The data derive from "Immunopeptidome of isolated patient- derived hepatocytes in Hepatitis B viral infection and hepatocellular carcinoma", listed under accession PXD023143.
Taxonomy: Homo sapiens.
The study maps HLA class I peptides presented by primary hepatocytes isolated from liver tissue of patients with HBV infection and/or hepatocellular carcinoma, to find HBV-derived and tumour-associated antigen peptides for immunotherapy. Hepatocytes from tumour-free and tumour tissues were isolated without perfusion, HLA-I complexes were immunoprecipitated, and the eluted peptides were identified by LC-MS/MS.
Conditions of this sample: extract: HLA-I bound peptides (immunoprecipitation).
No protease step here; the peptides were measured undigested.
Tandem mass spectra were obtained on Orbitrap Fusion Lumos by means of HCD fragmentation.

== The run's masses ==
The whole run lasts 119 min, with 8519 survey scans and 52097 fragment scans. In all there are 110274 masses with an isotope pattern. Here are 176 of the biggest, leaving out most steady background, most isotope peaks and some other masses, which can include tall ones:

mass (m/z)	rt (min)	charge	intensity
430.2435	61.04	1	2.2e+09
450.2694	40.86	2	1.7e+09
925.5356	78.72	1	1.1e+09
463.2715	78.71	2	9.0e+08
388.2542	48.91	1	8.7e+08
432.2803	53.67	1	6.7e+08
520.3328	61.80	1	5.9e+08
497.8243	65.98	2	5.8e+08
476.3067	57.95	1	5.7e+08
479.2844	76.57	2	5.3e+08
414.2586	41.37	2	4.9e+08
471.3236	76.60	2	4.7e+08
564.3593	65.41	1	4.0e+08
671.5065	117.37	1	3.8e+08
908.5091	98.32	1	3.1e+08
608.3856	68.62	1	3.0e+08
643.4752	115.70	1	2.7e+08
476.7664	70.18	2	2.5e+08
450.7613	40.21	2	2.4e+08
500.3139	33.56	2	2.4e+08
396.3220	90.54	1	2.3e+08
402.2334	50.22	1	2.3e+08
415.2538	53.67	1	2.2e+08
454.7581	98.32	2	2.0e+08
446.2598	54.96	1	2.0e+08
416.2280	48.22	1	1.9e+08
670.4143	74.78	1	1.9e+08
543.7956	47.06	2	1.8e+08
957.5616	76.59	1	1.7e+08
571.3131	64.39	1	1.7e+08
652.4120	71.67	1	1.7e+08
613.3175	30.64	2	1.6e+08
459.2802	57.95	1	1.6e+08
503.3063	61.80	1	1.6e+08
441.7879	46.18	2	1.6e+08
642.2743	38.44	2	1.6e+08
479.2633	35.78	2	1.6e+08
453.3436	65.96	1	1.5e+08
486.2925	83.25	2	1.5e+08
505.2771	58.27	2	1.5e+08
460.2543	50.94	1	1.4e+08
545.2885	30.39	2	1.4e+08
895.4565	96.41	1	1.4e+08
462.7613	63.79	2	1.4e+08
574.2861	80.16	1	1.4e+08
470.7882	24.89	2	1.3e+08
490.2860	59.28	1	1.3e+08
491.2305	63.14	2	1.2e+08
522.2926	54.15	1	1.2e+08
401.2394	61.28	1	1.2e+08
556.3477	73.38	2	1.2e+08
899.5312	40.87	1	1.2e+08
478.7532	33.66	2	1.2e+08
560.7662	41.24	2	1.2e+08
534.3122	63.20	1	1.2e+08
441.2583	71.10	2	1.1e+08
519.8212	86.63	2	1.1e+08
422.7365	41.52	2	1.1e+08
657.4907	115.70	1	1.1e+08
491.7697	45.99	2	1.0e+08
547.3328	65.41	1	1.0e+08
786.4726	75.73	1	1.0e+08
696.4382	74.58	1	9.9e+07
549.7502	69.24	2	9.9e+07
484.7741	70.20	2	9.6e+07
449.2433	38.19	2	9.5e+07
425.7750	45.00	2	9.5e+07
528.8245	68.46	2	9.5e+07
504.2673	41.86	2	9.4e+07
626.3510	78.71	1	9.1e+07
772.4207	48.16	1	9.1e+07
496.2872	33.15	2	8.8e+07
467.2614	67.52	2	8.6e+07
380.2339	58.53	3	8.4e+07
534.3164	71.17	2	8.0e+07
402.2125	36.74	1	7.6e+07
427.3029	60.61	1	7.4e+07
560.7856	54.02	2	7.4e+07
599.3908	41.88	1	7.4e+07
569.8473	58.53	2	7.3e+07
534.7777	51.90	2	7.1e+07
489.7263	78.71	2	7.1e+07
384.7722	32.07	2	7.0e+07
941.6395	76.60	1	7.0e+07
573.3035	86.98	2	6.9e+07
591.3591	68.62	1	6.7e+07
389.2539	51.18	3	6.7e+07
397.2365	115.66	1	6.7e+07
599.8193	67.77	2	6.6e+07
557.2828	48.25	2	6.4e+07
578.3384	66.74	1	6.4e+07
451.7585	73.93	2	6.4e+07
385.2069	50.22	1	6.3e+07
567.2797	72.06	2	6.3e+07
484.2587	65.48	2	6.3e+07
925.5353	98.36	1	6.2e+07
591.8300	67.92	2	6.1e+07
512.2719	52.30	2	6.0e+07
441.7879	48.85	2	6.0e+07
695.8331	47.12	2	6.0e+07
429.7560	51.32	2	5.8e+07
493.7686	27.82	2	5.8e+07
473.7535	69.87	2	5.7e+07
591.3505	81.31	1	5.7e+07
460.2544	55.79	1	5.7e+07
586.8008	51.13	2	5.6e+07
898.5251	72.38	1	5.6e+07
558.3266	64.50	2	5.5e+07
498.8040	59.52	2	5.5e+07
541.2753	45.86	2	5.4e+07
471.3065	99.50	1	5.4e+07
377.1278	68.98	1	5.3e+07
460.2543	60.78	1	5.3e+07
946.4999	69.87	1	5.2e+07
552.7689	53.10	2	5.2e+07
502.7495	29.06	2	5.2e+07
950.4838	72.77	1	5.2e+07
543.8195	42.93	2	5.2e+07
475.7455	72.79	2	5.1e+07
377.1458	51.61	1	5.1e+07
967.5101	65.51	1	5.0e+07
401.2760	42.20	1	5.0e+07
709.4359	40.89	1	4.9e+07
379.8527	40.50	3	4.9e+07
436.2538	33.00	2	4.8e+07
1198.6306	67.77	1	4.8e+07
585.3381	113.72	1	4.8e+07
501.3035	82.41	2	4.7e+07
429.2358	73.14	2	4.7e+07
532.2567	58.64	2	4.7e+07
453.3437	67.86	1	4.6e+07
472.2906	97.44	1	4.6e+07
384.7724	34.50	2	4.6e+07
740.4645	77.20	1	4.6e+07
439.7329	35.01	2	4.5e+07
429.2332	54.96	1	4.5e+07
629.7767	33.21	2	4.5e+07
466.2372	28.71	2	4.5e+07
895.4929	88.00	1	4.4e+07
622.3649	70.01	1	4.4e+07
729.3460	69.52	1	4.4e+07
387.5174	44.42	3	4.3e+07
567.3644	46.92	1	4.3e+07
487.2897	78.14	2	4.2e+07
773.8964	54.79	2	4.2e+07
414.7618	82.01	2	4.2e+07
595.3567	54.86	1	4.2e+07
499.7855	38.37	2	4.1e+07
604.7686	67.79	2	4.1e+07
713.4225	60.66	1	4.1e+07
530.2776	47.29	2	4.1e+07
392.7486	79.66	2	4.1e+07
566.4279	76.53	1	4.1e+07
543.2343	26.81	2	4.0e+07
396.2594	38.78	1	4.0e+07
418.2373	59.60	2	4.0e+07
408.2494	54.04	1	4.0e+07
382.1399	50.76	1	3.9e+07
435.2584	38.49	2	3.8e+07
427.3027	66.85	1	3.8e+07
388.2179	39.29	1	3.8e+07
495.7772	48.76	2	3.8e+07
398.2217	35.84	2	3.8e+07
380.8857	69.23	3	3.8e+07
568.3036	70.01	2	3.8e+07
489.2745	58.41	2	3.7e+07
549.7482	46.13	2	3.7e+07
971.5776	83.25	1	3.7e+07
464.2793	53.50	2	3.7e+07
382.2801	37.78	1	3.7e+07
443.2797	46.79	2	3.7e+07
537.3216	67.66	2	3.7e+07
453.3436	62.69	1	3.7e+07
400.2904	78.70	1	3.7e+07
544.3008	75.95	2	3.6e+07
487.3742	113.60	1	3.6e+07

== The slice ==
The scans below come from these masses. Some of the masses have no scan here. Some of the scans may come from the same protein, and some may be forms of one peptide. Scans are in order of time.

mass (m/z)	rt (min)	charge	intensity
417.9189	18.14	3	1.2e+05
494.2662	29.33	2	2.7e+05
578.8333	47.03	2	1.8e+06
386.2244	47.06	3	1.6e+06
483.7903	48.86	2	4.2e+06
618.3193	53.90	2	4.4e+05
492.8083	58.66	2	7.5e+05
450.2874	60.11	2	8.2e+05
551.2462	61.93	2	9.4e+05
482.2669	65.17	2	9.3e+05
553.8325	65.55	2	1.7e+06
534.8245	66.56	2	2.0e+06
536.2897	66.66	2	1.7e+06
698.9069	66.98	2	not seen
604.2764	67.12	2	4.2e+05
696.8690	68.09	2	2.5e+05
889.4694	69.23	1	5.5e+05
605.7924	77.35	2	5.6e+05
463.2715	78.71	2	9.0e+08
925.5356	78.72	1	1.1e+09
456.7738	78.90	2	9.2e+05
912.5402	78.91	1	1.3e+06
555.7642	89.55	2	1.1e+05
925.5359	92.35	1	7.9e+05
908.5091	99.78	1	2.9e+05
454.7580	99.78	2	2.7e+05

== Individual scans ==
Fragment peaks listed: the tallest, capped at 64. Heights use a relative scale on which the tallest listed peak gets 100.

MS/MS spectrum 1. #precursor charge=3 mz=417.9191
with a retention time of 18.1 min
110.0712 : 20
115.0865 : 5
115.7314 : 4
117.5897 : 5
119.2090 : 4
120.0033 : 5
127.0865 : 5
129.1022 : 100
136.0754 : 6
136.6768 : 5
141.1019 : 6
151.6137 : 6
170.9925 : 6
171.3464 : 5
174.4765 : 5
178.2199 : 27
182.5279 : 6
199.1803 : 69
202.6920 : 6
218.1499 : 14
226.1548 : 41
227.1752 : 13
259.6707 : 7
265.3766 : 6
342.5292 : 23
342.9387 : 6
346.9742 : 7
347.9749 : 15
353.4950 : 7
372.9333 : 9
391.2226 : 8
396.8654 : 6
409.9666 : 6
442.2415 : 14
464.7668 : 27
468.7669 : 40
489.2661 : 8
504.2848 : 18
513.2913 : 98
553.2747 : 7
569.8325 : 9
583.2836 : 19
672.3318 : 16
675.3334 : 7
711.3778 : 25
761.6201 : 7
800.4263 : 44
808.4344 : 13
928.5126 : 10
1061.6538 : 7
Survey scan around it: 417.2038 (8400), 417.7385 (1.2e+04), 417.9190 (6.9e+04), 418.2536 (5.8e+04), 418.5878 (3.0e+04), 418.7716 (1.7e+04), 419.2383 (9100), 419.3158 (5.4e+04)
Best candidate: LLPKKTESHKA
Confidence in the match: confident
Protein: Histone H2A type 2-C (H2AC20, Q16777)
Peak identities:
110.0712	H immonium
199.1803	a2
218.1499	y2
226.1548	int(PK)
227.1752	b2
342.5292	y9+++
442.2415	y4
464.7668	y8++
504.2848	y9-H2O++
513.2913	y9++
553.2747	y5-H2O
569.8325	y10++
672.3318	y6
800.4263	y7
928.5126	y8

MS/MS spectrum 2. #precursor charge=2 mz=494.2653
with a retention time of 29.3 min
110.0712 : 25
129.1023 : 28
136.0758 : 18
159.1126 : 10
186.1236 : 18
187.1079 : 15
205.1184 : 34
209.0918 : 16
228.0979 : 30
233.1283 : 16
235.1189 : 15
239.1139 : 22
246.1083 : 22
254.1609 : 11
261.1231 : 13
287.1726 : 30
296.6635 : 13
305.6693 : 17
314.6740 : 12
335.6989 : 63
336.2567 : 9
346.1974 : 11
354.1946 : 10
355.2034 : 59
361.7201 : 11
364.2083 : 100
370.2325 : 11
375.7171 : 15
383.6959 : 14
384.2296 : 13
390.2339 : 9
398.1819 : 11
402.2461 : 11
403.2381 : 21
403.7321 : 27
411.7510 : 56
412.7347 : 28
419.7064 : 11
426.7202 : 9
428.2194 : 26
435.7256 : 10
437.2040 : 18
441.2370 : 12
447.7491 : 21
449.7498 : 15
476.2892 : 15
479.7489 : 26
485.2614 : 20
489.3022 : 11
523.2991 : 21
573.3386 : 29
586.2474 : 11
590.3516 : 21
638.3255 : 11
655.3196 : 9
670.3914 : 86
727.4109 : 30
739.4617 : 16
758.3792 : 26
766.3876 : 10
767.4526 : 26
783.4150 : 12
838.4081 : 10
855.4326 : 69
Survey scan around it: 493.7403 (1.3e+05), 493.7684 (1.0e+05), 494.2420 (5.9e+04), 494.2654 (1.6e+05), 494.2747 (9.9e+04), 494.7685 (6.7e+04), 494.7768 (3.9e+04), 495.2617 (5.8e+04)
Best candidate: YPHTVGKSV
Confidence in the match: confident
Protein: HHIP-like protein 1 (HHIPL1, Q96JK4)
Peak identities:
110.0712	H immonium
136.0758	Y immonium
187.1079	y2-H2O
205.1184	y2
233.1283	a2
261.1231	b2
355.2034	y7-H2O++
364.2083	y7++
383.6959	b7-NH3++
390.2339	y4
398.1819	b3
403.7321	y8-H2O++
412.7347	y8++
426.7202	b8-H2O++
435.7256	b8++
485.2614	prec-H2O++
489.3022	y5
590.3516	y6
655.3196	b6
727.4109	y7
766.3876	b7-NH3
783.4150	b7

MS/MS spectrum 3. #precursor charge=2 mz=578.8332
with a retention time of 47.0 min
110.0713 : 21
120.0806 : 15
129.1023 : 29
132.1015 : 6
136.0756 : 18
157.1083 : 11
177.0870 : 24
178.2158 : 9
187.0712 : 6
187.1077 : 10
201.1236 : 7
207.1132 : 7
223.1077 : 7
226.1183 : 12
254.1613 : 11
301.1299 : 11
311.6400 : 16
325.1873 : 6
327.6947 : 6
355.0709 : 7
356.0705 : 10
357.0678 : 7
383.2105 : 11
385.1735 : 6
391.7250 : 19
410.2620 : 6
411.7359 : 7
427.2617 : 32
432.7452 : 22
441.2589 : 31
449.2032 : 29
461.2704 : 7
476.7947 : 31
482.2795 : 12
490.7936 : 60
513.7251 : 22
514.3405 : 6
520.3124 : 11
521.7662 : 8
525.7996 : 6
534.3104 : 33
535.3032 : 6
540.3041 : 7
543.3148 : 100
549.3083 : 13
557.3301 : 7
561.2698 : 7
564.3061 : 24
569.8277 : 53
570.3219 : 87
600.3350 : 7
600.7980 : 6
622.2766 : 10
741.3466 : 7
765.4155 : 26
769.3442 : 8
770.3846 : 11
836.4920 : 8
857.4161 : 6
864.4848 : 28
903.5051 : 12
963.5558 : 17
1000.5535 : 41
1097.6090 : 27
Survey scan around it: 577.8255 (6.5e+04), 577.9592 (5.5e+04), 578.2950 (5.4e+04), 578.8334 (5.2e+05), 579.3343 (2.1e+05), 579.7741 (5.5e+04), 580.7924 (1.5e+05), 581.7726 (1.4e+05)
Best candidate: RPRFPQVVSA
Confidence in the match: confident
Protein: Ephrin type-B receptor 4 (EPHB4, P54760)
Peak identities:
120.0806	F immonium
177.0870	y2
187.1077	int(VS)
226.1183	int(PQ)
254.1613	b2
325.1873	int(PQV)
327.6947	b5++
383.2105	b6-NH3++
391.7250	b6++
410.2620	b3
432.7452	b7-NH3++
441.2589	b7++
482.2795	b8-NH3++
490.7936	b8++
525.7996	b9-NH3++
534.3104	b9++
540.3041	b4-NH3
557.3301	b4
569.8277	prec-H2O++
570.3219	prec-NH3++
600.3350	y6
765.4155	b6-NH3
864.4848	b7-NH3
903.5051	y8
963.5558	b8-NH3
1000.5535	y9

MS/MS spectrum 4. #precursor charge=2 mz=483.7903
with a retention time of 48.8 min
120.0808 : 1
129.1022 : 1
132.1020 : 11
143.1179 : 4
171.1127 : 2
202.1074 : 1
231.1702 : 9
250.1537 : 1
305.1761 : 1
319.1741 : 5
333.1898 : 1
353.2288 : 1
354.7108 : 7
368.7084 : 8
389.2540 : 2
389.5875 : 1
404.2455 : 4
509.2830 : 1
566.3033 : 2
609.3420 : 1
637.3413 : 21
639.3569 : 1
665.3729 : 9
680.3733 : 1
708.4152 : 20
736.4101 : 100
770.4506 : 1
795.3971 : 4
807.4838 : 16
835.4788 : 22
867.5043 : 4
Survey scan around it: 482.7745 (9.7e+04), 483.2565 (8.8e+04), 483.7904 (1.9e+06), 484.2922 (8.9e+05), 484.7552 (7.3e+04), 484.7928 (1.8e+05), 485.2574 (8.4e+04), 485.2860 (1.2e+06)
Best candidate: VPRAPSGAVL
Confidence in the match: confident
Protein: Ephrin type-B receptor 4 (EPHB4, P54760)
Peak identities:
132.1020	y1
143.1179	int(AV-CO)
171.1127	int(AV)
231.1702	y2
333.1898	b7++
353.2288	b3
368.7084	b8++
509.2830	int(PRAPS)
566.3033	int(PRAPSG)
665.3729	b7
708.4152	a8
736.4101	b8
770.4506	y8
807.4838	a9
835.4788	b9
867.5043	y9

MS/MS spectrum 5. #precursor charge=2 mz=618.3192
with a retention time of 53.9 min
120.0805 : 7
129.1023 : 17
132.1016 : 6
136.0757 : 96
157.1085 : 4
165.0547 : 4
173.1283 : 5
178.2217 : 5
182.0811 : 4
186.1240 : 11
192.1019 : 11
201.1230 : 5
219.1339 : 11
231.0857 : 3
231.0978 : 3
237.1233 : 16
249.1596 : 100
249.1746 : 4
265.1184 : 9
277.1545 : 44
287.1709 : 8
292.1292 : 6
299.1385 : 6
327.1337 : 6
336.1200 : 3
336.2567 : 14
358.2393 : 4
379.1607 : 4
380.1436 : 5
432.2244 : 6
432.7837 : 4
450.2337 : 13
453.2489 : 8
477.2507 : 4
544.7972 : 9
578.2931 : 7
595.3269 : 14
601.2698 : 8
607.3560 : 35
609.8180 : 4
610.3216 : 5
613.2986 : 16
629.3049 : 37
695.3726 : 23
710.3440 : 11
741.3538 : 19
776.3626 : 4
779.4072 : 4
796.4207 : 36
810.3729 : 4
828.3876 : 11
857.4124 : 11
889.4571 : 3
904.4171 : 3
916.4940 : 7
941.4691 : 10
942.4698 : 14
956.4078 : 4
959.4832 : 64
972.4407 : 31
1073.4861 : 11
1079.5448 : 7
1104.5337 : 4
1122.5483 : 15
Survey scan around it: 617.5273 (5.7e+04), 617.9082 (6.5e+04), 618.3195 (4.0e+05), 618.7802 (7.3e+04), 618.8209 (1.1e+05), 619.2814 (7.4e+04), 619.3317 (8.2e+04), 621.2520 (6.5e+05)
Best candidate: IYYTGKYQSL
Confidence in the match: confident
Protein: E3 ubiquitin-protein ligase MYCBP2 (MYCBP2, O75592)
Peak identities:
132.1016	y1
136.0757	Y immonium
186.1240	int(GK)
201.1230	y2-H2O
219.1339	y2
237.1233	int(YT-CO)
249.1596	a2
265.1184	int(YT)
277.1545	b2
287.1709	int(TGK)
292.1292	int(YQ)
299.1385	int(YY-CO)
327.1337	int(YY)
379.1607	int(YQS)
450.2337	int(YTGK)
695.3726	y6
796.4207	y7
941.4691	y8-H2O
959.4832	y8
1104.5337	b9
1122.5483	y9

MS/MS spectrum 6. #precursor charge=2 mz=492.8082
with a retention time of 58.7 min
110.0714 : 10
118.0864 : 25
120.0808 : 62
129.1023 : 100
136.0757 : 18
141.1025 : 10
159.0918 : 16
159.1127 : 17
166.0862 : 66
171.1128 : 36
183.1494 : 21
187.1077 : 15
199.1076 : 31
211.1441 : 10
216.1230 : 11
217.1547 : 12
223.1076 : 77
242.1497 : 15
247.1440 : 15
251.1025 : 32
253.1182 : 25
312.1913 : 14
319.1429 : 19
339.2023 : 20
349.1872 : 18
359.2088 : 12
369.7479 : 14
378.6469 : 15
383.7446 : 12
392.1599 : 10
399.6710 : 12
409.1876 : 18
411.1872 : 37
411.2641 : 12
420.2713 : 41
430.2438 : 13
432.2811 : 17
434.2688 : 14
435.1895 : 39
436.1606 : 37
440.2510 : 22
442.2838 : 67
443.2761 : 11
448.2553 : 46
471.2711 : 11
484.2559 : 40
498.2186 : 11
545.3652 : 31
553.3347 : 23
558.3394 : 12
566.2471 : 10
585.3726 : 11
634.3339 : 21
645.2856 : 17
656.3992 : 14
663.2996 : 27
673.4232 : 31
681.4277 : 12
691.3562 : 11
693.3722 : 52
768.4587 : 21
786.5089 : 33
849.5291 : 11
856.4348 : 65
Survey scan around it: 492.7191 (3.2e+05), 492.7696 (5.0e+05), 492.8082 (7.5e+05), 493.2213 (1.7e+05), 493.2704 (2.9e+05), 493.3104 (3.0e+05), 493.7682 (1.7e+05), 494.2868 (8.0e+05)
Best candidate: TPLQIKSVV
Confidence in the match: confident
Protein: Transcription elongation factor SPT5 (SUPT5H, O00267)
Peak identities:
118.0864	y1
171.1128	a2
199.1076	b2
217.1547	y2
312.1913	b3
339.2023	int(PLQ)
432.2811	y4
434.2688	b8++
440.2510	b4
442.2838	y8++
545.3652	y5
553.3347	b5
656.3992	y6-NH3
673.4232	y6
681.4277	b6
768.4587	b7
786.5089	y7
Further peaks fit a co-eluting peptide: KYGKVWGF, charge 2, m/z 492.77; its peaks: y1 166.0862, y2 223.1076, b3 349.1872, y3 409.1876, y6 693.3722, y7 856.4348

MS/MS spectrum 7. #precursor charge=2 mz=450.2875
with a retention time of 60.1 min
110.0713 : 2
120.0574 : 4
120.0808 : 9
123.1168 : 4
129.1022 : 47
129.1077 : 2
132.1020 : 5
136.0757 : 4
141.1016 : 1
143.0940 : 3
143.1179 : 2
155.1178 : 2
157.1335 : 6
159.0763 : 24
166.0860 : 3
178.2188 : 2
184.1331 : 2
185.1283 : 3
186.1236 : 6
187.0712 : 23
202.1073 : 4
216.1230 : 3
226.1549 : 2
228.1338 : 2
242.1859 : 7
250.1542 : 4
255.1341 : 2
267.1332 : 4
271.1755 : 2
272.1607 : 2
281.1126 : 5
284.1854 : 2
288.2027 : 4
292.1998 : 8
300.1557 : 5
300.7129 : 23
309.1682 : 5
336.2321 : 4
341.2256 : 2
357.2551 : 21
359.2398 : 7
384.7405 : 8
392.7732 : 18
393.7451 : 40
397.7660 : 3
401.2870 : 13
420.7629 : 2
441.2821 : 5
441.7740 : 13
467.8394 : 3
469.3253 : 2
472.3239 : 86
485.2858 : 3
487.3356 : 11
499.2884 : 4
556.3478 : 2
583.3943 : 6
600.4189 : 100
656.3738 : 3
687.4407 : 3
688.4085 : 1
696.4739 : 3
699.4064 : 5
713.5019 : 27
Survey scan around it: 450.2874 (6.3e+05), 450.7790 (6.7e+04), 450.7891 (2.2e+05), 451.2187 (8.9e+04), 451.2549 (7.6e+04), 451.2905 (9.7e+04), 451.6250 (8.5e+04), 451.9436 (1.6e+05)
Best candidate: DALKALRL
Confidence in the match: confident
Protein: DNA excision repair protein ERCC-6 (ERCC6, Q03468)
Peak identities:
132.1020	y1
157.1335	int(AL-CO)
159.0763	a2
185.1283	int(AL)
187.0712	b2
242.1859	int(LK)
271.1755	y2-NH3
272.1607	a3
288.2027	y2
292.1998	y5-NH3++
300.1557	b3
300.7129	y5++
357.2551	y6++
384.7405	b7++
392.7732	y7++
401.2870	y3
441.2821	prec-H2O++
441.7740	prec-NH3++
469.3253	int(KALR)
472.3239	y4
499.2884	b5
583.3943	y5-NH3
600.4189	y5
696.4739	y6-NH3
713.5019	y6

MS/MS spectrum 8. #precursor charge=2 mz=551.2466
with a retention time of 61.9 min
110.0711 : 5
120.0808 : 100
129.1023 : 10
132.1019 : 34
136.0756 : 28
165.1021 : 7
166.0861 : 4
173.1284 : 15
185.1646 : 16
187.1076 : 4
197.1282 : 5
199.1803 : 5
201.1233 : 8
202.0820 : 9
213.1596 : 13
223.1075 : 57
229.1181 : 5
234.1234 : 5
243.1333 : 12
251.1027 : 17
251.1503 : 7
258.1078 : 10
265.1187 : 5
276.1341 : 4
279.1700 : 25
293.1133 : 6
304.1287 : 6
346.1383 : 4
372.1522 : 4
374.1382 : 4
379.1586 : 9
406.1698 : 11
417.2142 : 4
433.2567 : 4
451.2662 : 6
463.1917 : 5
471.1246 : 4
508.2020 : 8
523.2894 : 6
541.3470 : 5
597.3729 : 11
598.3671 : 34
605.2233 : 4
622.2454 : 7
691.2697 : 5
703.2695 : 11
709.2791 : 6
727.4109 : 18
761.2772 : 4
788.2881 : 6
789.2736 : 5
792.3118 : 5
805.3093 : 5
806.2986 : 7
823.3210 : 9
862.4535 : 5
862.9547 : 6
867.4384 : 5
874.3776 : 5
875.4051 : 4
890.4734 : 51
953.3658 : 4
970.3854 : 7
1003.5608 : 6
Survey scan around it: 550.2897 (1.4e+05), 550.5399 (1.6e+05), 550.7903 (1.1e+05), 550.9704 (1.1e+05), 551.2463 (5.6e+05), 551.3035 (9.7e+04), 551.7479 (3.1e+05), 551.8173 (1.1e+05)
Best candidate: SYQENSNFL
Confidence in the match: confident
Protein: Arylacetamide deacetylase (AADAC, P22760)
Peak identities:
120.0808	F immonium
132.1019	y1
136.0756	Y immonium
202.0820	int(NS)
223.1075	a2
251.1027	b2
258.1078	int(QE)
279.1700	y2
372.1522	int(QEN)
379.1586	b3
463.1917	int(NSNF)
508.2020	b4
605.2233	b5-NH3
622.2454	b5
691.2697	b6-H2O
709.2791	b6
805.3093	b7-H2O
806.2986	b7-NH3
823.3210	b7
953.3658	b8-NH3
970.3854	b8

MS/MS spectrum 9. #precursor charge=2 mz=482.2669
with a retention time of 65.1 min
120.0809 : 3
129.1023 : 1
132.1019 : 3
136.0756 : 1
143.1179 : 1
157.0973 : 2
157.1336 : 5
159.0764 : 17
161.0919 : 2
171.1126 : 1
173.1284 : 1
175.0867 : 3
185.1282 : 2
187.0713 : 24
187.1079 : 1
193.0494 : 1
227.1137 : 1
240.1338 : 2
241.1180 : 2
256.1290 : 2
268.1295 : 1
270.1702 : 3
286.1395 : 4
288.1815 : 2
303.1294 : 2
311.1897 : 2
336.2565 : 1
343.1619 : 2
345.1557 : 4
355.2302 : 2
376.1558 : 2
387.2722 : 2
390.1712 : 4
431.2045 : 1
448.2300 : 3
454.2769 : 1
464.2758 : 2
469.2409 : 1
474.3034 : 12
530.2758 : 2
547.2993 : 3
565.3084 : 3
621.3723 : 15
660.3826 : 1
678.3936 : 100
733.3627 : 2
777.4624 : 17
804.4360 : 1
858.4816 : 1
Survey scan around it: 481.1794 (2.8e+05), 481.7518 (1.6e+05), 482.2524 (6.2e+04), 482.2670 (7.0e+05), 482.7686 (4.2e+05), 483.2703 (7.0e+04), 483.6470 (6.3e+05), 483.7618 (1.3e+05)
Best candidate: DAVGFSRVI
Confidence in the match: confident
Protein: Poly(A)-specific ribonuclease PARN (PARN, O95453)
Peak identities:
120.0809	F immonium
129.1023	int(VG-CO)
132.1019	y1
143.1179	int(AV-CO)
157.0973	int(VG)
159.0764	a2
171.1126	int(AV)
187.0713	b2
268.1295	b3-H2O
286.1395	b3
311.1897	y5++
343.1619	b4
387.2722	y3
448.2300	int(GFSR)
474.3034	y4
621.3723	y5
660.3826	y6-H2O
678.3936	y6
733.3627	b7
777.4624	y7

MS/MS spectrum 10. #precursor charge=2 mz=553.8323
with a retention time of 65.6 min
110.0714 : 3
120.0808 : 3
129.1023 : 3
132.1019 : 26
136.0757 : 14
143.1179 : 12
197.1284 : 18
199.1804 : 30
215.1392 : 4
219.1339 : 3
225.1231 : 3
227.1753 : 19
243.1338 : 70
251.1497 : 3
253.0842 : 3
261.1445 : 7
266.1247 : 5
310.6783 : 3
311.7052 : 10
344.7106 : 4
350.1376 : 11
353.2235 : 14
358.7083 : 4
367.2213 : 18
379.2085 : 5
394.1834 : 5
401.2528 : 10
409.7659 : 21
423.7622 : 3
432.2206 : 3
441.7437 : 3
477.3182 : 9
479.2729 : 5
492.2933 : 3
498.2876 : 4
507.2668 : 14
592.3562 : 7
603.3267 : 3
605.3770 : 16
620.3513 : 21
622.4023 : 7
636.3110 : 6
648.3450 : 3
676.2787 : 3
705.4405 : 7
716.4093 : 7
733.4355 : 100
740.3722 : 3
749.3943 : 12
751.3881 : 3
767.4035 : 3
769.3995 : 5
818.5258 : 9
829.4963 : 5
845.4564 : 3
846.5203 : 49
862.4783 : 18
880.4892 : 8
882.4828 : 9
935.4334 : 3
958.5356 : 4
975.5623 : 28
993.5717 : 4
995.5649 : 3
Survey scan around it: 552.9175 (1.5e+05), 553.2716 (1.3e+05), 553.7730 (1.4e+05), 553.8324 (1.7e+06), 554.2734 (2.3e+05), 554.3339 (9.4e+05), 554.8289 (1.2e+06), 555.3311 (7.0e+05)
Best candidate: ILIHQQIEL
Confidence in the match: confident
Protein: Phospholipid scramblase 2 (PLSCR2, Q9NRY7) (or a close relative)
Peak identities:
110.0714	H immonium
132.1019	y1
199.1804	a2
227.1753	b2
243.1338	y2-H2O
251.1497	int(IH)
261.1445	y2
266.1247	int(HQ)
358.7083	b6-NH3++
367.2213	b6++
379.2085	int(IHQ)
394.1834	int(HQQ)
423.7622	b7++
477.3182	b4
492.2933	int(LIHQ)
507.2668	int(IHQQ)
605.3770	b5
705.4405	a6
716.4093	b6-NH3
733.4355	b6
749.3943	y6-H2O
767.4035	y6
818.5258	a7
829.4963	b7-NH3
846.5203	b7
862.4783	y7-H2O
880.4892	y7
958.5356	b8-NH3
975.5623	b8
993.5717	y8
Further peaks fit a co-eluting peptide: ILLSHLHYL, charge 2, m/z 554.83; its peaks: y3 432.2206, y6 769.3995, y7 882.4828, y8 995.5649

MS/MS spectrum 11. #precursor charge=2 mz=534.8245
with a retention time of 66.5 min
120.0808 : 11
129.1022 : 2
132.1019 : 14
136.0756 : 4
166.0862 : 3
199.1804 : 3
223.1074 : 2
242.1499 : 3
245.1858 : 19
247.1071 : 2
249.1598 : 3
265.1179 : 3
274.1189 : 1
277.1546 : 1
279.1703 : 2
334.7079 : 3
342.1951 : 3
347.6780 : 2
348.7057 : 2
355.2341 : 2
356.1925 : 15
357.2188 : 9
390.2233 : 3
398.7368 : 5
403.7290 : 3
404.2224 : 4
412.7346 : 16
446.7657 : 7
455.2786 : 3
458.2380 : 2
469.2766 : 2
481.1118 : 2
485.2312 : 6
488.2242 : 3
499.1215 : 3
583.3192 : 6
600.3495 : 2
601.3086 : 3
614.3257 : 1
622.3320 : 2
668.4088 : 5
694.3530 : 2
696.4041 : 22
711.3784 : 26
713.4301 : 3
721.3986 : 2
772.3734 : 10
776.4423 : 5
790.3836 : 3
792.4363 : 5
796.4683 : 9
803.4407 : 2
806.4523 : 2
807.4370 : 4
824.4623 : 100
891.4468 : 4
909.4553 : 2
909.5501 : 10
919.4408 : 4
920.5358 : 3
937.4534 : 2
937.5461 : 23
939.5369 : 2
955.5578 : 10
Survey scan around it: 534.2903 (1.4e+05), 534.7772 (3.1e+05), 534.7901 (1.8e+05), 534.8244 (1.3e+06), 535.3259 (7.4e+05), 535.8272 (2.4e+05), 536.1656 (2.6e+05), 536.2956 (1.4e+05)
Best candidate: IPRESLQLI
Confidence in the match: confident
Protein: Tyrosine-protein kinase Fyn (FYN, P06241)
Peak identities:
132.1019	y1
242.1499	int(LQ)
245.1858	y2
348.7057	b6++
355.2341	y3-H2O
403.7290	b7-H2O++
404.2224	b7-NH3++
412.7346	b7++
469.2766	b8++
583.3192	b5
668.4088	a6
696.4041	b6
711.3784	int(PRESLQ)
796.4683	a7
806.4523	b7-H2O
807.4370	b7-NH3
824.4623	b7
909.5501	a8
937.5461	b8
955.5578	y8

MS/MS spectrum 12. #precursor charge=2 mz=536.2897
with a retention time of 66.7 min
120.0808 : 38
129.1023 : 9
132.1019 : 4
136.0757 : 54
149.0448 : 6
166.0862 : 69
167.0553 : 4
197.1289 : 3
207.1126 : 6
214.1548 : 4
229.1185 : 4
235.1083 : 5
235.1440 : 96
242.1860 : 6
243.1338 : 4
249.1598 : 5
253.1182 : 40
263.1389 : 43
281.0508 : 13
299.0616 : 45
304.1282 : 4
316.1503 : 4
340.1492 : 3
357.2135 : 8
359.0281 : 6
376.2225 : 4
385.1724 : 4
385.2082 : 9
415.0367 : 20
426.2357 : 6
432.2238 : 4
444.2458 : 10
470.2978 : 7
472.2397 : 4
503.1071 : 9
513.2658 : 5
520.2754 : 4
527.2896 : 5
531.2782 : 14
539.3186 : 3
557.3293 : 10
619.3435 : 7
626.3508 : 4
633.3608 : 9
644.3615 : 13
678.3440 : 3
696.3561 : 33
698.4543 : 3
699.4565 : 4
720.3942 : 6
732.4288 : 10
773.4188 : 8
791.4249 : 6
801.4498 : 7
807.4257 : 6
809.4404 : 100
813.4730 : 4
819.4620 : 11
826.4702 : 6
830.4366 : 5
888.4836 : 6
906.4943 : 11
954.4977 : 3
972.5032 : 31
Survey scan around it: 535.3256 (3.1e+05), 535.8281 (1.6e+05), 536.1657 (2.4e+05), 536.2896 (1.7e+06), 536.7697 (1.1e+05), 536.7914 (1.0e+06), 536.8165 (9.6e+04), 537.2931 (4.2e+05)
Best candidate: VYIKDLSSF
Confidence in the match: confident
Protein: Kinesin-like protein KIF3C (KIF3C, O14782)
Peak identities:
120.0808	F immonium
136.0757	Y immonium
166.0862	y1
229.1185	int(DL)
235.1083	y2-H2O
235.1440	a2
242.1860	int(IK)
253.1182	y2
263.1389	b2
316.1503	int(DLS)
340.1492	y3
357.2135	int(IKD)
376.2225	b3
444.2458	int(KDLS)
470.2978	int(IKDL)
520.2754	int(YIKD)
527.2896	prec-H2O++
619.3435	b5
678.3440	y6-H2O
696.3561	y6
732.4288	b6
791.4249	y7-H2O
801.4498	b7-H2O
809.4404	y7
819.4620	b7
888.4836	b8-H2O
906.4943	b8
954.4977	y8-H2O
972.5032	y8

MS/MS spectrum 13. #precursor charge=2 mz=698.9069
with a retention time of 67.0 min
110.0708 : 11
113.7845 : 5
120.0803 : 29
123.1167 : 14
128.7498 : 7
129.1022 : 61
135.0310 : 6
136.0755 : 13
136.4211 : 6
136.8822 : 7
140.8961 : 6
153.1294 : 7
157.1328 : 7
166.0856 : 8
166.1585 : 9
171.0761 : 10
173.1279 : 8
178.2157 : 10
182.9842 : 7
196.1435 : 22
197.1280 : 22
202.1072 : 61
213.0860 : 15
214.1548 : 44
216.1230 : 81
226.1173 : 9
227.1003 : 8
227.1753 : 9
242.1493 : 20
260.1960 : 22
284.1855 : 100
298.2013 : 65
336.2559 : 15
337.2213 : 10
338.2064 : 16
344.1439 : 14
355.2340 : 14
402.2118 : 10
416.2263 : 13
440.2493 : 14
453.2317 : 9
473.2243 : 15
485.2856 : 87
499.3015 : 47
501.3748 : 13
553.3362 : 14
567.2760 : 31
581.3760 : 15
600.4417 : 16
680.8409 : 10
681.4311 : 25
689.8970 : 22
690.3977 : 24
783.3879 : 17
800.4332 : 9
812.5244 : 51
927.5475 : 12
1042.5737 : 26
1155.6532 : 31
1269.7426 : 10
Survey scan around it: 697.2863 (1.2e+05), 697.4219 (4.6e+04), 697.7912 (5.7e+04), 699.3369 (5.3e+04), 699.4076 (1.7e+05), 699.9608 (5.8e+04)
Best candidate: QLLDDPDVKIKL
Confidence in the match: confident
Protein: Arylacetamide deacetylase (AADAC, P22760)
Peak identities:
214.1548	a2
242.1493	b2
260.1960	y2
337.2213	b3-H2O
338.2064	b3-NH3
344.1439	int(LDD)
355.2340	b3
440.2493	int(PDVK)
453.2317	b4-NH3
501.3748	y4
553.3362	int(PDVKI)
567.2760	b5-H2O
600.4417	y5
681.4311	int(PDVKIK)
689.8970	prec-H2O++
690.3977	prec-H2O++ 13C
812.5244	y7
927.5475	y8
1042.5737	y9
1155.6532	y10

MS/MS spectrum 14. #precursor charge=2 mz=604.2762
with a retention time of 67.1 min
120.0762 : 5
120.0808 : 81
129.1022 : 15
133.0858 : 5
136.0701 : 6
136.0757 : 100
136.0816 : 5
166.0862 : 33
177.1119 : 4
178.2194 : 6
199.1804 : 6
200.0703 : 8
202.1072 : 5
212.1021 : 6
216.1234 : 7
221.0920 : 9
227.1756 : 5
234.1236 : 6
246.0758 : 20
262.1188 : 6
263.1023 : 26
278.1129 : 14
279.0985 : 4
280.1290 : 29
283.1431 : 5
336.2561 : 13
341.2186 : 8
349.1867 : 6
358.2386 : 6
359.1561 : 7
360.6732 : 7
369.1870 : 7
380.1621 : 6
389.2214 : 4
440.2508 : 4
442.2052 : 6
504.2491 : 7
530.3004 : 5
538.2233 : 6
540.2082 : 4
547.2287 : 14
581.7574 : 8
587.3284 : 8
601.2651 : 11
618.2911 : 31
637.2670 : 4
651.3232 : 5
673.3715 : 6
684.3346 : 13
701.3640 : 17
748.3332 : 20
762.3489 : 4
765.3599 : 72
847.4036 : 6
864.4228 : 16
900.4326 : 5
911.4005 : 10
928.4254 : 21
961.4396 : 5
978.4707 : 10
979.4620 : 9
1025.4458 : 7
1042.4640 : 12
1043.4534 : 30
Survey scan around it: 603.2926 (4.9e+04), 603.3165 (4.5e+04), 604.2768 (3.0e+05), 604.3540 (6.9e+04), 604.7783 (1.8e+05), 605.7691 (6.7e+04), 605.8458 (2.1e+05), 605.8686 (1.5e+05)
Best candidate: KM(ox)LDNFYNF
Confidence in the match: confident
Protein: Protein Hikeshi (HIKESHI, Q53FT3)
Peak identities:
120.0808	F immonium
136.0757	Y immonium
166.0862	y1
262.1188	y2-H2O
263.1023	y2-NH3
278.1129	int(YN)
280.1290	y2
389.2214	b3
440.2508	b4-CH4SO
504.2491	b4
540.2082	int(DNFY)
601.2651	b5-NH3
618.2911	b5
701.3640	b6-CH4SO
748.3332	b6-NH3
765.3599	b6
864.4228	b7-CH4SO
900.4326	a7
911.4005	b7-NH3
928.4254	b7
978.4707	b8-CH4SO
1025.4458	b8-NH3
1042.4640	b8

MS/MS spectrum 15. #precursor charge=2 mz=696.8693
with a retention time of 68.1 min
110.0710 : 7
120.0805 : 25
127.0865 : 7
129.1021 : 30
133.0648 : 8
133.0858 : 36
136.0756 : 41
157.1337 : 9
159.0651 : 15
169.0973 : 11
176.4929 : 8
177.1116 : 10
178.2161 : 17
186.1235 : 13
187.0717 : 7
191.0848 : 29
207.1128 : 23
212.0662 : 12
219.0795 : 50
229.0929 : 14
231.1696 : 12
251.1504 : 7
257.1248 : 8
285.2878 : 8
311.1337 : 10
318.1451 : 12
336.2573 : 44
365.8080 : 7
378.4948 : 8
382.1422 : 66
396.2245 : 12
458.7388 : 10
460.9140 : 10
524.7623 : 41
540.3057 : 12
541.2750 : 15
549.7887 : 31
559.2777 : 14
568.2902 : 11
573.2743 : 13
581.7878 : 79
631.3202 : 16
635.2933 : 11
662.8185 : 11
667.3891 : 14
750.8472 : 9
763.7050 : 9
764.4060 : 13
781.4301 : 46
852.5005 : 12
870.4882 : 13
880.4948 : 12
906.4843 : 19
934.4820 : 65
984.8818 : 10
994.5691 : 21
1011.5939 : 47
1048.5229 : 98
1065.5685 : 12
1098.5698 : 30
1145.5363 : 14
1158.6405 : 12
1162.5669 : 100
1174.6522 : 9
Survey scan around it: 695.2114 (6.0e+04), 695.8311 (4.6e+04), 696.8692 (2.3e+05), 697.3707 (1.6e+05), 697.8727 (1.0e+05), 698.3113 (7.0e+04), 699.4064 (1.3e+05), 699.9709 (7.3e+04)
Best candidate: M(ox)AYPRISVNNVL
Confidence in the match: confident
Protein: Cathepsin D (CTSD, P07339)
Peak identities:
136.0756	Y immonium
191.0848	a2
219.0795	b2
229.0929	int(NN)
231.1696	y2
318.1451	b3-CH4SO
382.1422	b3
458.7388	b8-H2O++
524.7623	b9++
573.2743	b10-NH3++
581.7878	b10++
631.3202	b11++
635.2933	b5
667.3891	int(PRISVN)
906.4843	a8
934.4820	b8
994.5691	y9-NH3
1011.5939	y9
1048.5229	b9
1098.5698	b10-CH4SO
1145.5363	b10-NH3
1162.5669	b10
1174.6522	y10

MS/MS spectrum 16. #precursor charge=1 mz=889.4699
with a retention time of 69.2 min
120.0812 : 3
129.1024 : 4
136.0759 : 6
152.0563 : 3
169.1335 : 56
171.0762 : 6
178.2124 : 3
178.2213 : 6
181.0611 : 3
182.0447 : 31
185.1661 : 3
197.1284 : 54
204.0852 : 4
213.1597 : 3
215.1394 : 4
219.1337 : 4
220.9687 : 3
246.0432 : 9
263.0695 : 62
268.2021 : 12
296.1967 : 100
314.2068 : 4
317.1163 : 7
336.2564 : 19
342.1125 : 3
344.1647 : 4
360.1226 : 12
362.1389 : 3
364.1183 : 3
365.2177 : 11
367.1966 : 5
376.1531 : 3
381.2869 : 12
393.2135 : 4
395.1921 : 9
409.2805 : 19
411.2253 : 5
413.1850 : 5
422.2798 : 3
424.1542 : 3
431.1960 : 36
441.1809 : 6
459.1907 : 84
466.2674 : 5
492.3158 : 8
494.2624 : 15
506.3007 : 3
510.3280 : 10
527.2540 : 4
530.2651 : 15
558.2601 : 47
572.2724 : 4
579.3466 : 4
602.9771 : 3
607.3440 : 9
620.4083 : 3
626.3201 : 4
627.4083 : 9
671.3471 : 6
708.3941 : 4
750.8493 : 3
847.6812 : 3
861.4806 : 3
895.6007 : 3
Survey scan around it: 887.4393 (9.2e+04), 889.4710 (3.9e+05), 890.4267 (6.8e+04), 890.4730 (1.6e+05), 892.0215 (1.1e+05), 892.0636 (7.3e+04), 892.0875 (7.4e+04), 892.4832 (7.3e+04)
Best candidate: DM(ox)PVVITV
Confidence in the match: confident
Protein: NAD(P) transhydrogenase, mitochondrial (NNT, Q13423)
Peak identities:
219.1337	y2
263.0695	b2
296.1967	int(PVV)
314.2068	y3-H2O
344.1647	int(M(ox)PV)
360.1226	b3
395.1921	b4-CH4SO
409.2805	int(PVVI)
431.1960	a4
441.1809	b4-H2O
459.1907	b4
494.2624	b5-CH4SO
510.3280	int(PVVIT)
530.2651	a5
558.2601	b5
607.3440	b6-CH4SO
627.4083	y6
671.3471	b6
708.3941	b7-CH4SO

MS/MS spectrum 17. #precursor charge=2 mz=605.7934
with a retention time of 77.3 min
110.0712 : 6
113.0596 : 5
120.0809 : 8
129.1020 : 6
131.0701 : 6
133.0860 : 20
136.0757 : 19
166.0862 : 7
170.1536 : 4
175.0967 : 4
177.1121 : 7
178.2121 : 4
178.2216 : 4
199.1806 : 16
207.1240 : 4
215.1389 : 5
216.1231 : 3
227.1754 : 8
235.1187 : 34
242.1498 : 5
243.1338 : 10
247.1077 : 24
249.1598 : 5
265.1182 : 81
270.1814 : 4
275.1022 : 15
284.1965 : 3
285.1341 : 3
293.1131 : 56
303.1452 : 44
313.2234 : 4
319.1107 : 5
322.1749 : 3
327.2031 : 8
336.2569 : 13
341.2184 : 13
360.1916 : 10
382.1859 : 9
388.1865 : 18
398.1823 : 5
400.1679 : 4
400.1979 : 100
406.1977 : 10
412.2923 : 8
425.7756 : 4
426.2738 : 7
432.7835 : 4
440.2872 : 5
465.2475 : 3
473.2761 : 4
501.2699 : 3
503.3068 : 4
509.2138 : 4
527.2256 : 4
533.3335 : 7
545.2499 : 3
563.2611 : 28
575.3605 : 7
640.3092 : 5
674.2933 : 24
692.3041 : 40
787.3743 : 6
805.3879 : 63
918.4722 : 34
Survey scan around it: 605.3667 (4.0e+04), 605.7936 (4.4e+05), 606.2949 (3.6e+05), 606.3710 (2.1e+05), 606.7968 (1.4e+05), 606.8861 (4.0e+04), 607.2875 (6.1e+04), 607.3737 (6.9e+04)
Best candidate: EYIIEYPHF
Confidence in the match: confident
Protein: NAD(P) transhydrogenase, mitochondrial (NNT, Q13423)
Peak identities:
110.0712	H immonium
120.0809	F immonium
136.0757	Y immonium
166.0862	y1
199.1806	int(II-CO)
207.1240	int(PH-CO)
215.1389	int(IE-CO)
227.1754	int(II)
235.1187	int(PH)
243.1338	int(IE)
265.1182	a2
275.1022	b2-H2O
285.1341	y2-H2O
293.1131	b2
303.1452	y2
382.1859	y3-H2O
388.1865	b3-H2O
398.1823	int(YPH)
400.1979	y3
406.1977	b3
501.2699	b4-H2O
527.2256	int(EYPH)
545.2499	y4-H2O
563.2611	y4
674.2933	y5-H2O
692.3041	y5
787.3743	y6-H2O
805.3879	y6
918.4722	y7

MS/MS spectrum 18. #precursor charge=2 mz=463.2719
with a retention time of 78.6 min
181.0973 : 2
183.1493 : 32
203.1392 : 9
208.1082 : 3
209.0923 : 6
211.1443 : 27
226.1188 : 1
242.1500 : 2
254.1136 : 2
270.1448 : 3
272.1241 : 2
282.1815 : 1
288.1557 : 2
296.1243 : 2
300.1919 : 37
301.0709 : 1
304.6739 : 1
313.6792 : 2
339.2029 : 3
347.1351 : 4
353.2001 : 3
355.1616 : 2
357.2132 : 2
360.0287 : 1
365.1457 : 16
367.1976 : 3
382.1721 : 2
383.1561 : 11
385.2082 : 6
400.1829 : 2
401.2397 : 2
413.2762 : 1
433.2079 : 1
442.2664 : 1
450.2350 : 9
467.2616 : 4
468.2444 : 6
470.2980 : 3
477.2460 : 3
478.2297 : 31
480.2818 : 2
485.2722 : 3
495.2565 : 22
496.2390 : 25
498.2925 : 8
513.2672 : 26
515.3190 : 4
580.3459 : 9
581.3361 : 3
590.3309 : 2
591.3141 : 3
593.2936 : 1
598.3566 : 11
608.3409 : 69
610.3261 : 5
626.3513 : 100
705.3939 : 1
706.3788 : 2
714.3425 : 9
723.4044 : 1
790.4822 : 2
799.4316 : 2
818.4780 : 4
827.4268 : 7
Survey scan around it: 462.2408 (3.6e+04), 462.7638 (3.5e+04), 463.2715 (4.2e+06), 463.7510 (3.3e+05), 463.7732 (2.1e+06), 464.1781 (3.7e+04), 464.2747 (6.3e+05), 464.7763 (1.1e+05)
Best candidate: QPSSLLPLA
Confidence in the match: confident
Protein: Cathepsin D (CTSD, P07339)
Peak identities:
183.1493	int(LP-CO)
203.1392	y2
208.1082	b2-H2O
209.0923	b2-NH3
211.1443	int(LP)
226.1188	b2
254.1136	int(PSS-H2O)
270.1448	int(SSL-H2O)
272.1241	int(PSS)
282.1815	y3-H2O
288.1557	int(SSL)
296.1243	b3-NH3
300.1919	y3
382.1721	b4-H2O
383.1561	b4-NH3
385.2082	int(PSSL)
400.1829	b4
401.2397	int(SSLL)
413.2762	y4
485.2722	a5
495.2565	b5-H2O
496.2390	b5-NH3
498.2925	int(PSSLL)
513.2672	b5
598.3566	a6
608.3409	b6-H2O
626.3513	b6
705.3939	b7-H2O
706.3788	b7-NH3
723.4044	b7
818.4780	b8-H2O

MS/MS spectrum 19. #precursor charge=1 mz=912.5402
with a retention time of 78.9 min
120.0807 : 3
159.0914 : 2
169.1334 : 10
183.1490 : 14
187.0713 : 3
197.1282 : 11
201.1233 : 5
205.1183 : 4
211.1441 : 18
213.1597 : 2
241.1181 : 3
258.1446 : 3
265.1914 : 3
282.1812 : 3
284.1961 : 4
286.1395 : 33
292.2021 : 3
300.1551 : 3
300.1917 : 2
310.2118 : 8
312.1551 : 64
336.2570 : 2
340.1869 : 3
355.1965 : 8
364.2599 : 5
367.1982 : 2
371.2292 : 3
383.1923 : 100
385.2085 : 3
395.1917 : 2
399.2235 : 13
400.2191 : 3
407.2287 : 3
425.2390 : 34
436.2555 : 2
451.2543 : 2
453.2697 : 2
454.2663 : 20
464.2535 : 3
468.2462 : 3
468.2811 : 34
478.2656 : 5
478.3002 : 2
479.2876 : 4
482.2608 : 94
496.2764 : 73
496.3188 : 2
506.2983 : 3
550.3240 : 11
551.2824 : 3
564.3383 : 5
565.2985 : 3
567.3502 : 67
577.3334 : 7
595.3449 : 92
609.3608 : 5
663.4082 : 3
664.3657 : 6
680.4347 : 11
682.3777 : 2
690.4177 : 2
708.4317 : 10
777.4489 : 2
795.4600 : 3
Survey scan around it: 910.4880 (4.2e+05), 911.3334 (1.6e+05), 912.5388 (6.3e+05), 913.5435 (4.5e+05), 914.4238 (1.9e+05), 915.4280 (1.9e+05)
Best candidate: LPVDAVISV
Confidence in the match: confident
Protein: Ufm1-specific protease 2 (UFSP2, Q9NUQ7)
Peak identities:
183.1490	a2
205.1183	y2
211.1441	b2
284.1961	int(AVI)
286.1395	int(VDA)
300.1917	y3-H2O
310.2118	b3
312.1551	int(PVD)
371.2292	int(AVIS)
383.1923	int(PVDA)
385.2085	int(VDAV)
399.2235	int(DAVI)
407.2287	b4-H2O
425.2390	b4
468.2811	a5
478.2656	b5-H2O
482.2608	int(PVDAV)
496.2764	b5
567.3502	a6
577.3334	b6-H2O
595.3449	b6
680.4347	a7
690.4177	b7-H2O
708.4317	b7
777.4489	b8-H2O
795.4600	b8

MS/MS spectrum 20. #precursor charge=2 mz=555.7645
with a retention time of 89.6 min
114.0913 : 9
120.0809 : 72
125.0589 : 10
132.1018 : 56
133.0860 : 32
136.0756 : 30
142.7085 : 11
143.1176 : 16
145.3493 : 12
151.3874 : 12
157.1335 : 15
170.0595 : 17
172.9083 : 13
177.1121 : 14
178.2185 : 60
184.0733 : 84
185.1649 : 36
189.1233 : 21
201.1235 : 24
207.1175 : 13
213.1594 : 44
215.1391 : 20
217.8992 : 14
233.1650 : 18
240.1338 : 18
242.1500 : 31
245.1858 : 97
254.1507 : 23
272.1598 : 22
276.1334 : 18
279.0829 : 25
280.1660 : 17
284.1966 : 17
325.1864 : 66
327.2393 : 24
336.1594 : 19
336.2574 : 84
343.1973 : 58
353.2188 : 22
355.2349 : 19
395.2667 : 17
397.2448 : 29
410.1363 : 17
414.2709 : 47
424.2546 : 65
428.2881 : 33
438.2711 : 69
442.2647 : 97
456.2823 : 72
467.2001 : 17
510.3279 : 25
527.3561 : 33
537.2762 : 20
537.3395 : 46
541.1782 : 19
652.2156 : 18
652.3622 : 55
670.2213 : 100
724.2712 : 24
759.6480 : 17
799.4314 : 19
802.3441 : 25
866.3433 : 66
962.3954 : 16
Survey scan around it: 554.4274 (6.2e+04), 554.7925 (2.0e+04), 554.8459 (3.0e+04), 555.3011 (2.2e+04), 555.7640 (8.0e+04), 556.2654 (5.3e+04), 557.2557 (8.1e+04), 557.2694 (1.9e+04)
Best candidate: M(ox)MFDEPVLL
Confidence in the match: possible
Next best: MM(ox)FDEPVLL, possible
Too few site-determining ions to place the modification firmly.
Protein: E3 ubiquitin-protein ligase MYCBP2 (MYCBP2, O75592)
Peak identities for the leading candidate:
114.0913	y1-H2O
120.0809	F immonium
132.1018	y1
245.1858	y2
279.0829	b2
541.1782	b4
652.2156	b5-H2O
670.2213	b5
802.3441	b7-CH4SO
866.3433	b7

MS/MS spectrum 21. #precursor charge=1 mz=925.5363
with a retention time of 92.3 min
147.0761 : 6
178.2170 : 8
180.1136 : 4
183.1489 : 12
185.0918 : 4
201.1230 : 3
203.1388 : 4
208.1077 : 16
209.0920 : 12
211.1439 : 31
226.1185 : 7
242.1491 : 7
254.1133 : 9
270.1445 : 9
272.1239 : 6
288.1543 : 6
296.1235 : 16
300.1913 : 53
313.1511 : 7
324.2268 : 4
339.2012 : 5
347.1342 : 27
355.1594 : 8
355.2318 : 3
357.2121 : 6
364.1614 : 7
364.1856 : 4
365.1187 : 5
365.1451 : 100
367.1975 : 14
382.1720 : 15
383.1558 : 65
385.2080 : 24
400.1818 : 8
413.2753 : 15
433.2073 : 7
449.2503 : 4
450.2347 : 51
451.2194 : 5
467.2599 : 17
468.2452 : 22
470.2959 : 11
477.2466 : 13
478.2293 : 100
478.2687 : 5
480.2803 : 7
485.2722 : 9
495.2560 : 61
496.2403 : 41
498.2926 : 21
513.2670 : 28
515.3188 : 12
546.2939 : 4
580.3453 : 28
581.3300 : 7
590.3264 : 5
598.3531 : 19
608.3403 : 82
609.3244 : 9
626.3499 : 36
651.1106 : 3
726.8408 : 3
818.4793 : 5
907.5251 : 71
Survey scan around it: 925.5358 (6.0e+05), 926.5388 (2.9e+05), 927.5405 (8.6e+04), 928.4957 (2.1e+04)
The same neutral mass as scan 18, at another charge, but 14 min later. Recurring here: scan 18's b2, b4, b5, b6, y2, y3 and y4.
Best candidate: QPSSLLPLA
Confidence in the match: confident
Protein: Cathepsin D (CTSD, P07339)
Peak identities:
183.1489	int(LP-CO)
185.0918	int(PS)
201.1230	int(SL)
203.1388	y2
211.1439	int(LP)
226.1185	b2
254.1133	int(PSS-H2O)
270.1445	int(SSL-H2O)
272.1239	int(PSS)
288.1543	int(SSL)
300.1913	y3
313.1511	b3
324.2268	int(LLP)
382.1720	b4-H2O
383.1558	b4-NH3
385.2080	int(PSSL)
400.1818	b4
413.2753	y4
485.2722	a5
495.2560	b5-H2O
496.2403	b5-NH3
498.2926	int(PSSLL)
513.2670	b5
598.3531	a6
608.3403	b6-H2O
609.3244	b6-NH3
626.3499	b6
818.4793	b8-H2O
907.5251	prec-H2O

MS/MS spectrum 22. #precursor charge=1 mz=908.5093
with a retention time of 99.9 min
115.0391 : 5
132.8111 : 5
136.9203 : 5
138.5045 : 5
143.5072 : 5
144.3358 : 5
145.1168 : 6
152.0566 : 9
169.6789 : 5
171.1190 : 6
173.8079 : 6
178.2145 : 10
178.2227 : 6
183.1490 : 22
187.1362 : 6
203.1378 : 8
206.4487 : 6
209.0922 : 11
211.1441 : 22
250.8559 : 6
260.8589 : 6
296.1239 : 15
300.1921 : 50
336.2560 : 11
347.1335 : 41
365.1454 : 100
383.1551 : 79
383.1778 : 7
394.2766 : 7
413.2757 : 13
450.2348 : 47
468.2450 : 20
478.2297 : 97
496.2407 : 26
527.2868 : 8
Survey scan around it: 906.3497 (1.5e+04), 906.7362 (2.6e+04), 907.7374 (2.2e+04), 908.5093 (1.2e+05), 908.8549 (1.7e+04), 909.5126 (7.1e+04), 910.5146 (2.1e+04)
Against scan 21, the neutral mass is about 17.03 Da lighter. Recurring here: scan 21's y2, y3 and y4. Moved by the same mass: that scan's b2 to 209.0922, b3 to 296.1239, b4 to 383.1551, b5 to 496.2407.
Best candidate: (pyro)-QPSSLLPLA
Confidence in the match: confident
Protein: Cathepsin D (CTSD, P07339)
Peak identities:
183.1490	int(LP-CO)
203.1378	y2
209.0922	b2
211.1441	int(LP)
296.1239	b3
300.1921	y3
365.1454	b4-H2O
383.1551	b4
413.2757	y4
468.2450	a5
478.2297	b5-H2O
496.2407	b5

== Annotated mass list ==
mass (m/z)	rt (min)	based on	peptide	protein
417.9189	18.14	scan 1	LLPKKTESHKA	H2AC20
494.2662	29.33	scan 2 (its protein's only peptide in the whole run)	YPHTVGKSV	HHIPL1 (rests on one peptide)
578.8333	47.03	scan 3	RPRFPQVVSA	EPHB4
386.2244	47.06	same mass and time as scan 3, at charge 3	RPRFPQVVSA	EPHB4
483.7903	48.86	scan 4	VPRAPSGAVL	EPHB4
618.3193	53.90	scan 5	IYYTGKYQSL	MYCBP2
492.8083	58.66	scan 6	TPLQIKSVV	SUPT5H
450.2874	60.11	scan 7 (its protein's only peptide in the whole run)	DALKALRL	ERCC6 (rests on one peptide)
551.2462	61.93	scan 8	SYQENSNFL	AADAC
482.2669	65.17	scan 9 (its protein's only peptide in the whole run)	DAVGFSRVI	PARN (rests on one peptide)
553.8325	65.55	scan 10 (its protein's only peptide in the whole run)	ILIHQQIEL	PLSCR2 (or a close relative) (rests on one peptide)
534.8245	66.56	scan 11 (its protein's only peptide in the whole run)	IPRESLQLI	FYN (rests on one peptide)
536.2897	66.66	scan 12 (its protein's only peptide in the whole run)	VYIKDLSSF	KIF3C (rests on one peptide)
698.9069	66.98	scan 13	QLLDDPDVKIKL	AADAC
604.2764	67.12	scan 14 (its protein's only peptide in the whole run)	KM(ox)LDNFYNF	HIKESHI (rests on one peptide)
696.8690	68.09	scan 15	M(ox)AYPRISVNNVL	CTSD
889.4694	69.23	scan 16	DM(ox)PVVITV	NNT
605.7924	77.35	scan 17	EYIIEYPHF	NNT
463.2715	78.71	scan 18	QPSSLLPLA	CTSD
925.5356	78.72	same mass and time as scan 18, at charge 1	QPSSLLPLA	CTSD
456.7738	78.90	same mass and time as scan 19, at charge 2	LPVDAVISV	UFSP2
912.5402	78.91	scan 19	LPVDAVISV	UFSP2
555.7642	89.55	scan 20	M(ox)MFDEPVLL (site uncertain)	MYCBP2
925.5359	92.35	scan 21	QPSSLLPLA	CTSD
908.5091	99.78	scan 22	(pyro)-QPSSLLPLA	CTSD
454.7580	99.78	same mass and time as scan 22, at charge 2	(pyro)-QPSSLLPLA	CTSD

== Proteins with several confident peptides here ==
- Scans 3 and 4: 2 peptides of Ephrin type-B receptor 4 (EPHB4, P54760). These scans cover residues 456-465 and 864-873 of its 987 residues.
- Scans 5 and 20: 2 peptides of E3 ubiquitin-protein ligase MYCBP2 (MYCBP2, O75592). These scans cover residues 550-559 and 1317-1325 of its 4678 residues.
- Scans 8 and 13: 2 peptides of Arylacetamide deacetylase (AADAC, P22760). These scans cover residues 201-212 and 231-239 of its 399 residues.
- Scans 15, 18, 21 and 22: 2 peptides of Cathepsin D (CTSD, P07339). These scans cover residues 2-10 and 201-212 of its 412 residues.
- Scans 16 and 17: 2 peptides of NAD(P) transhydrogenase, mitochondrial (NNT, Q13423). These scans cover residues 721-729 and 830-837 of its 1086 residues.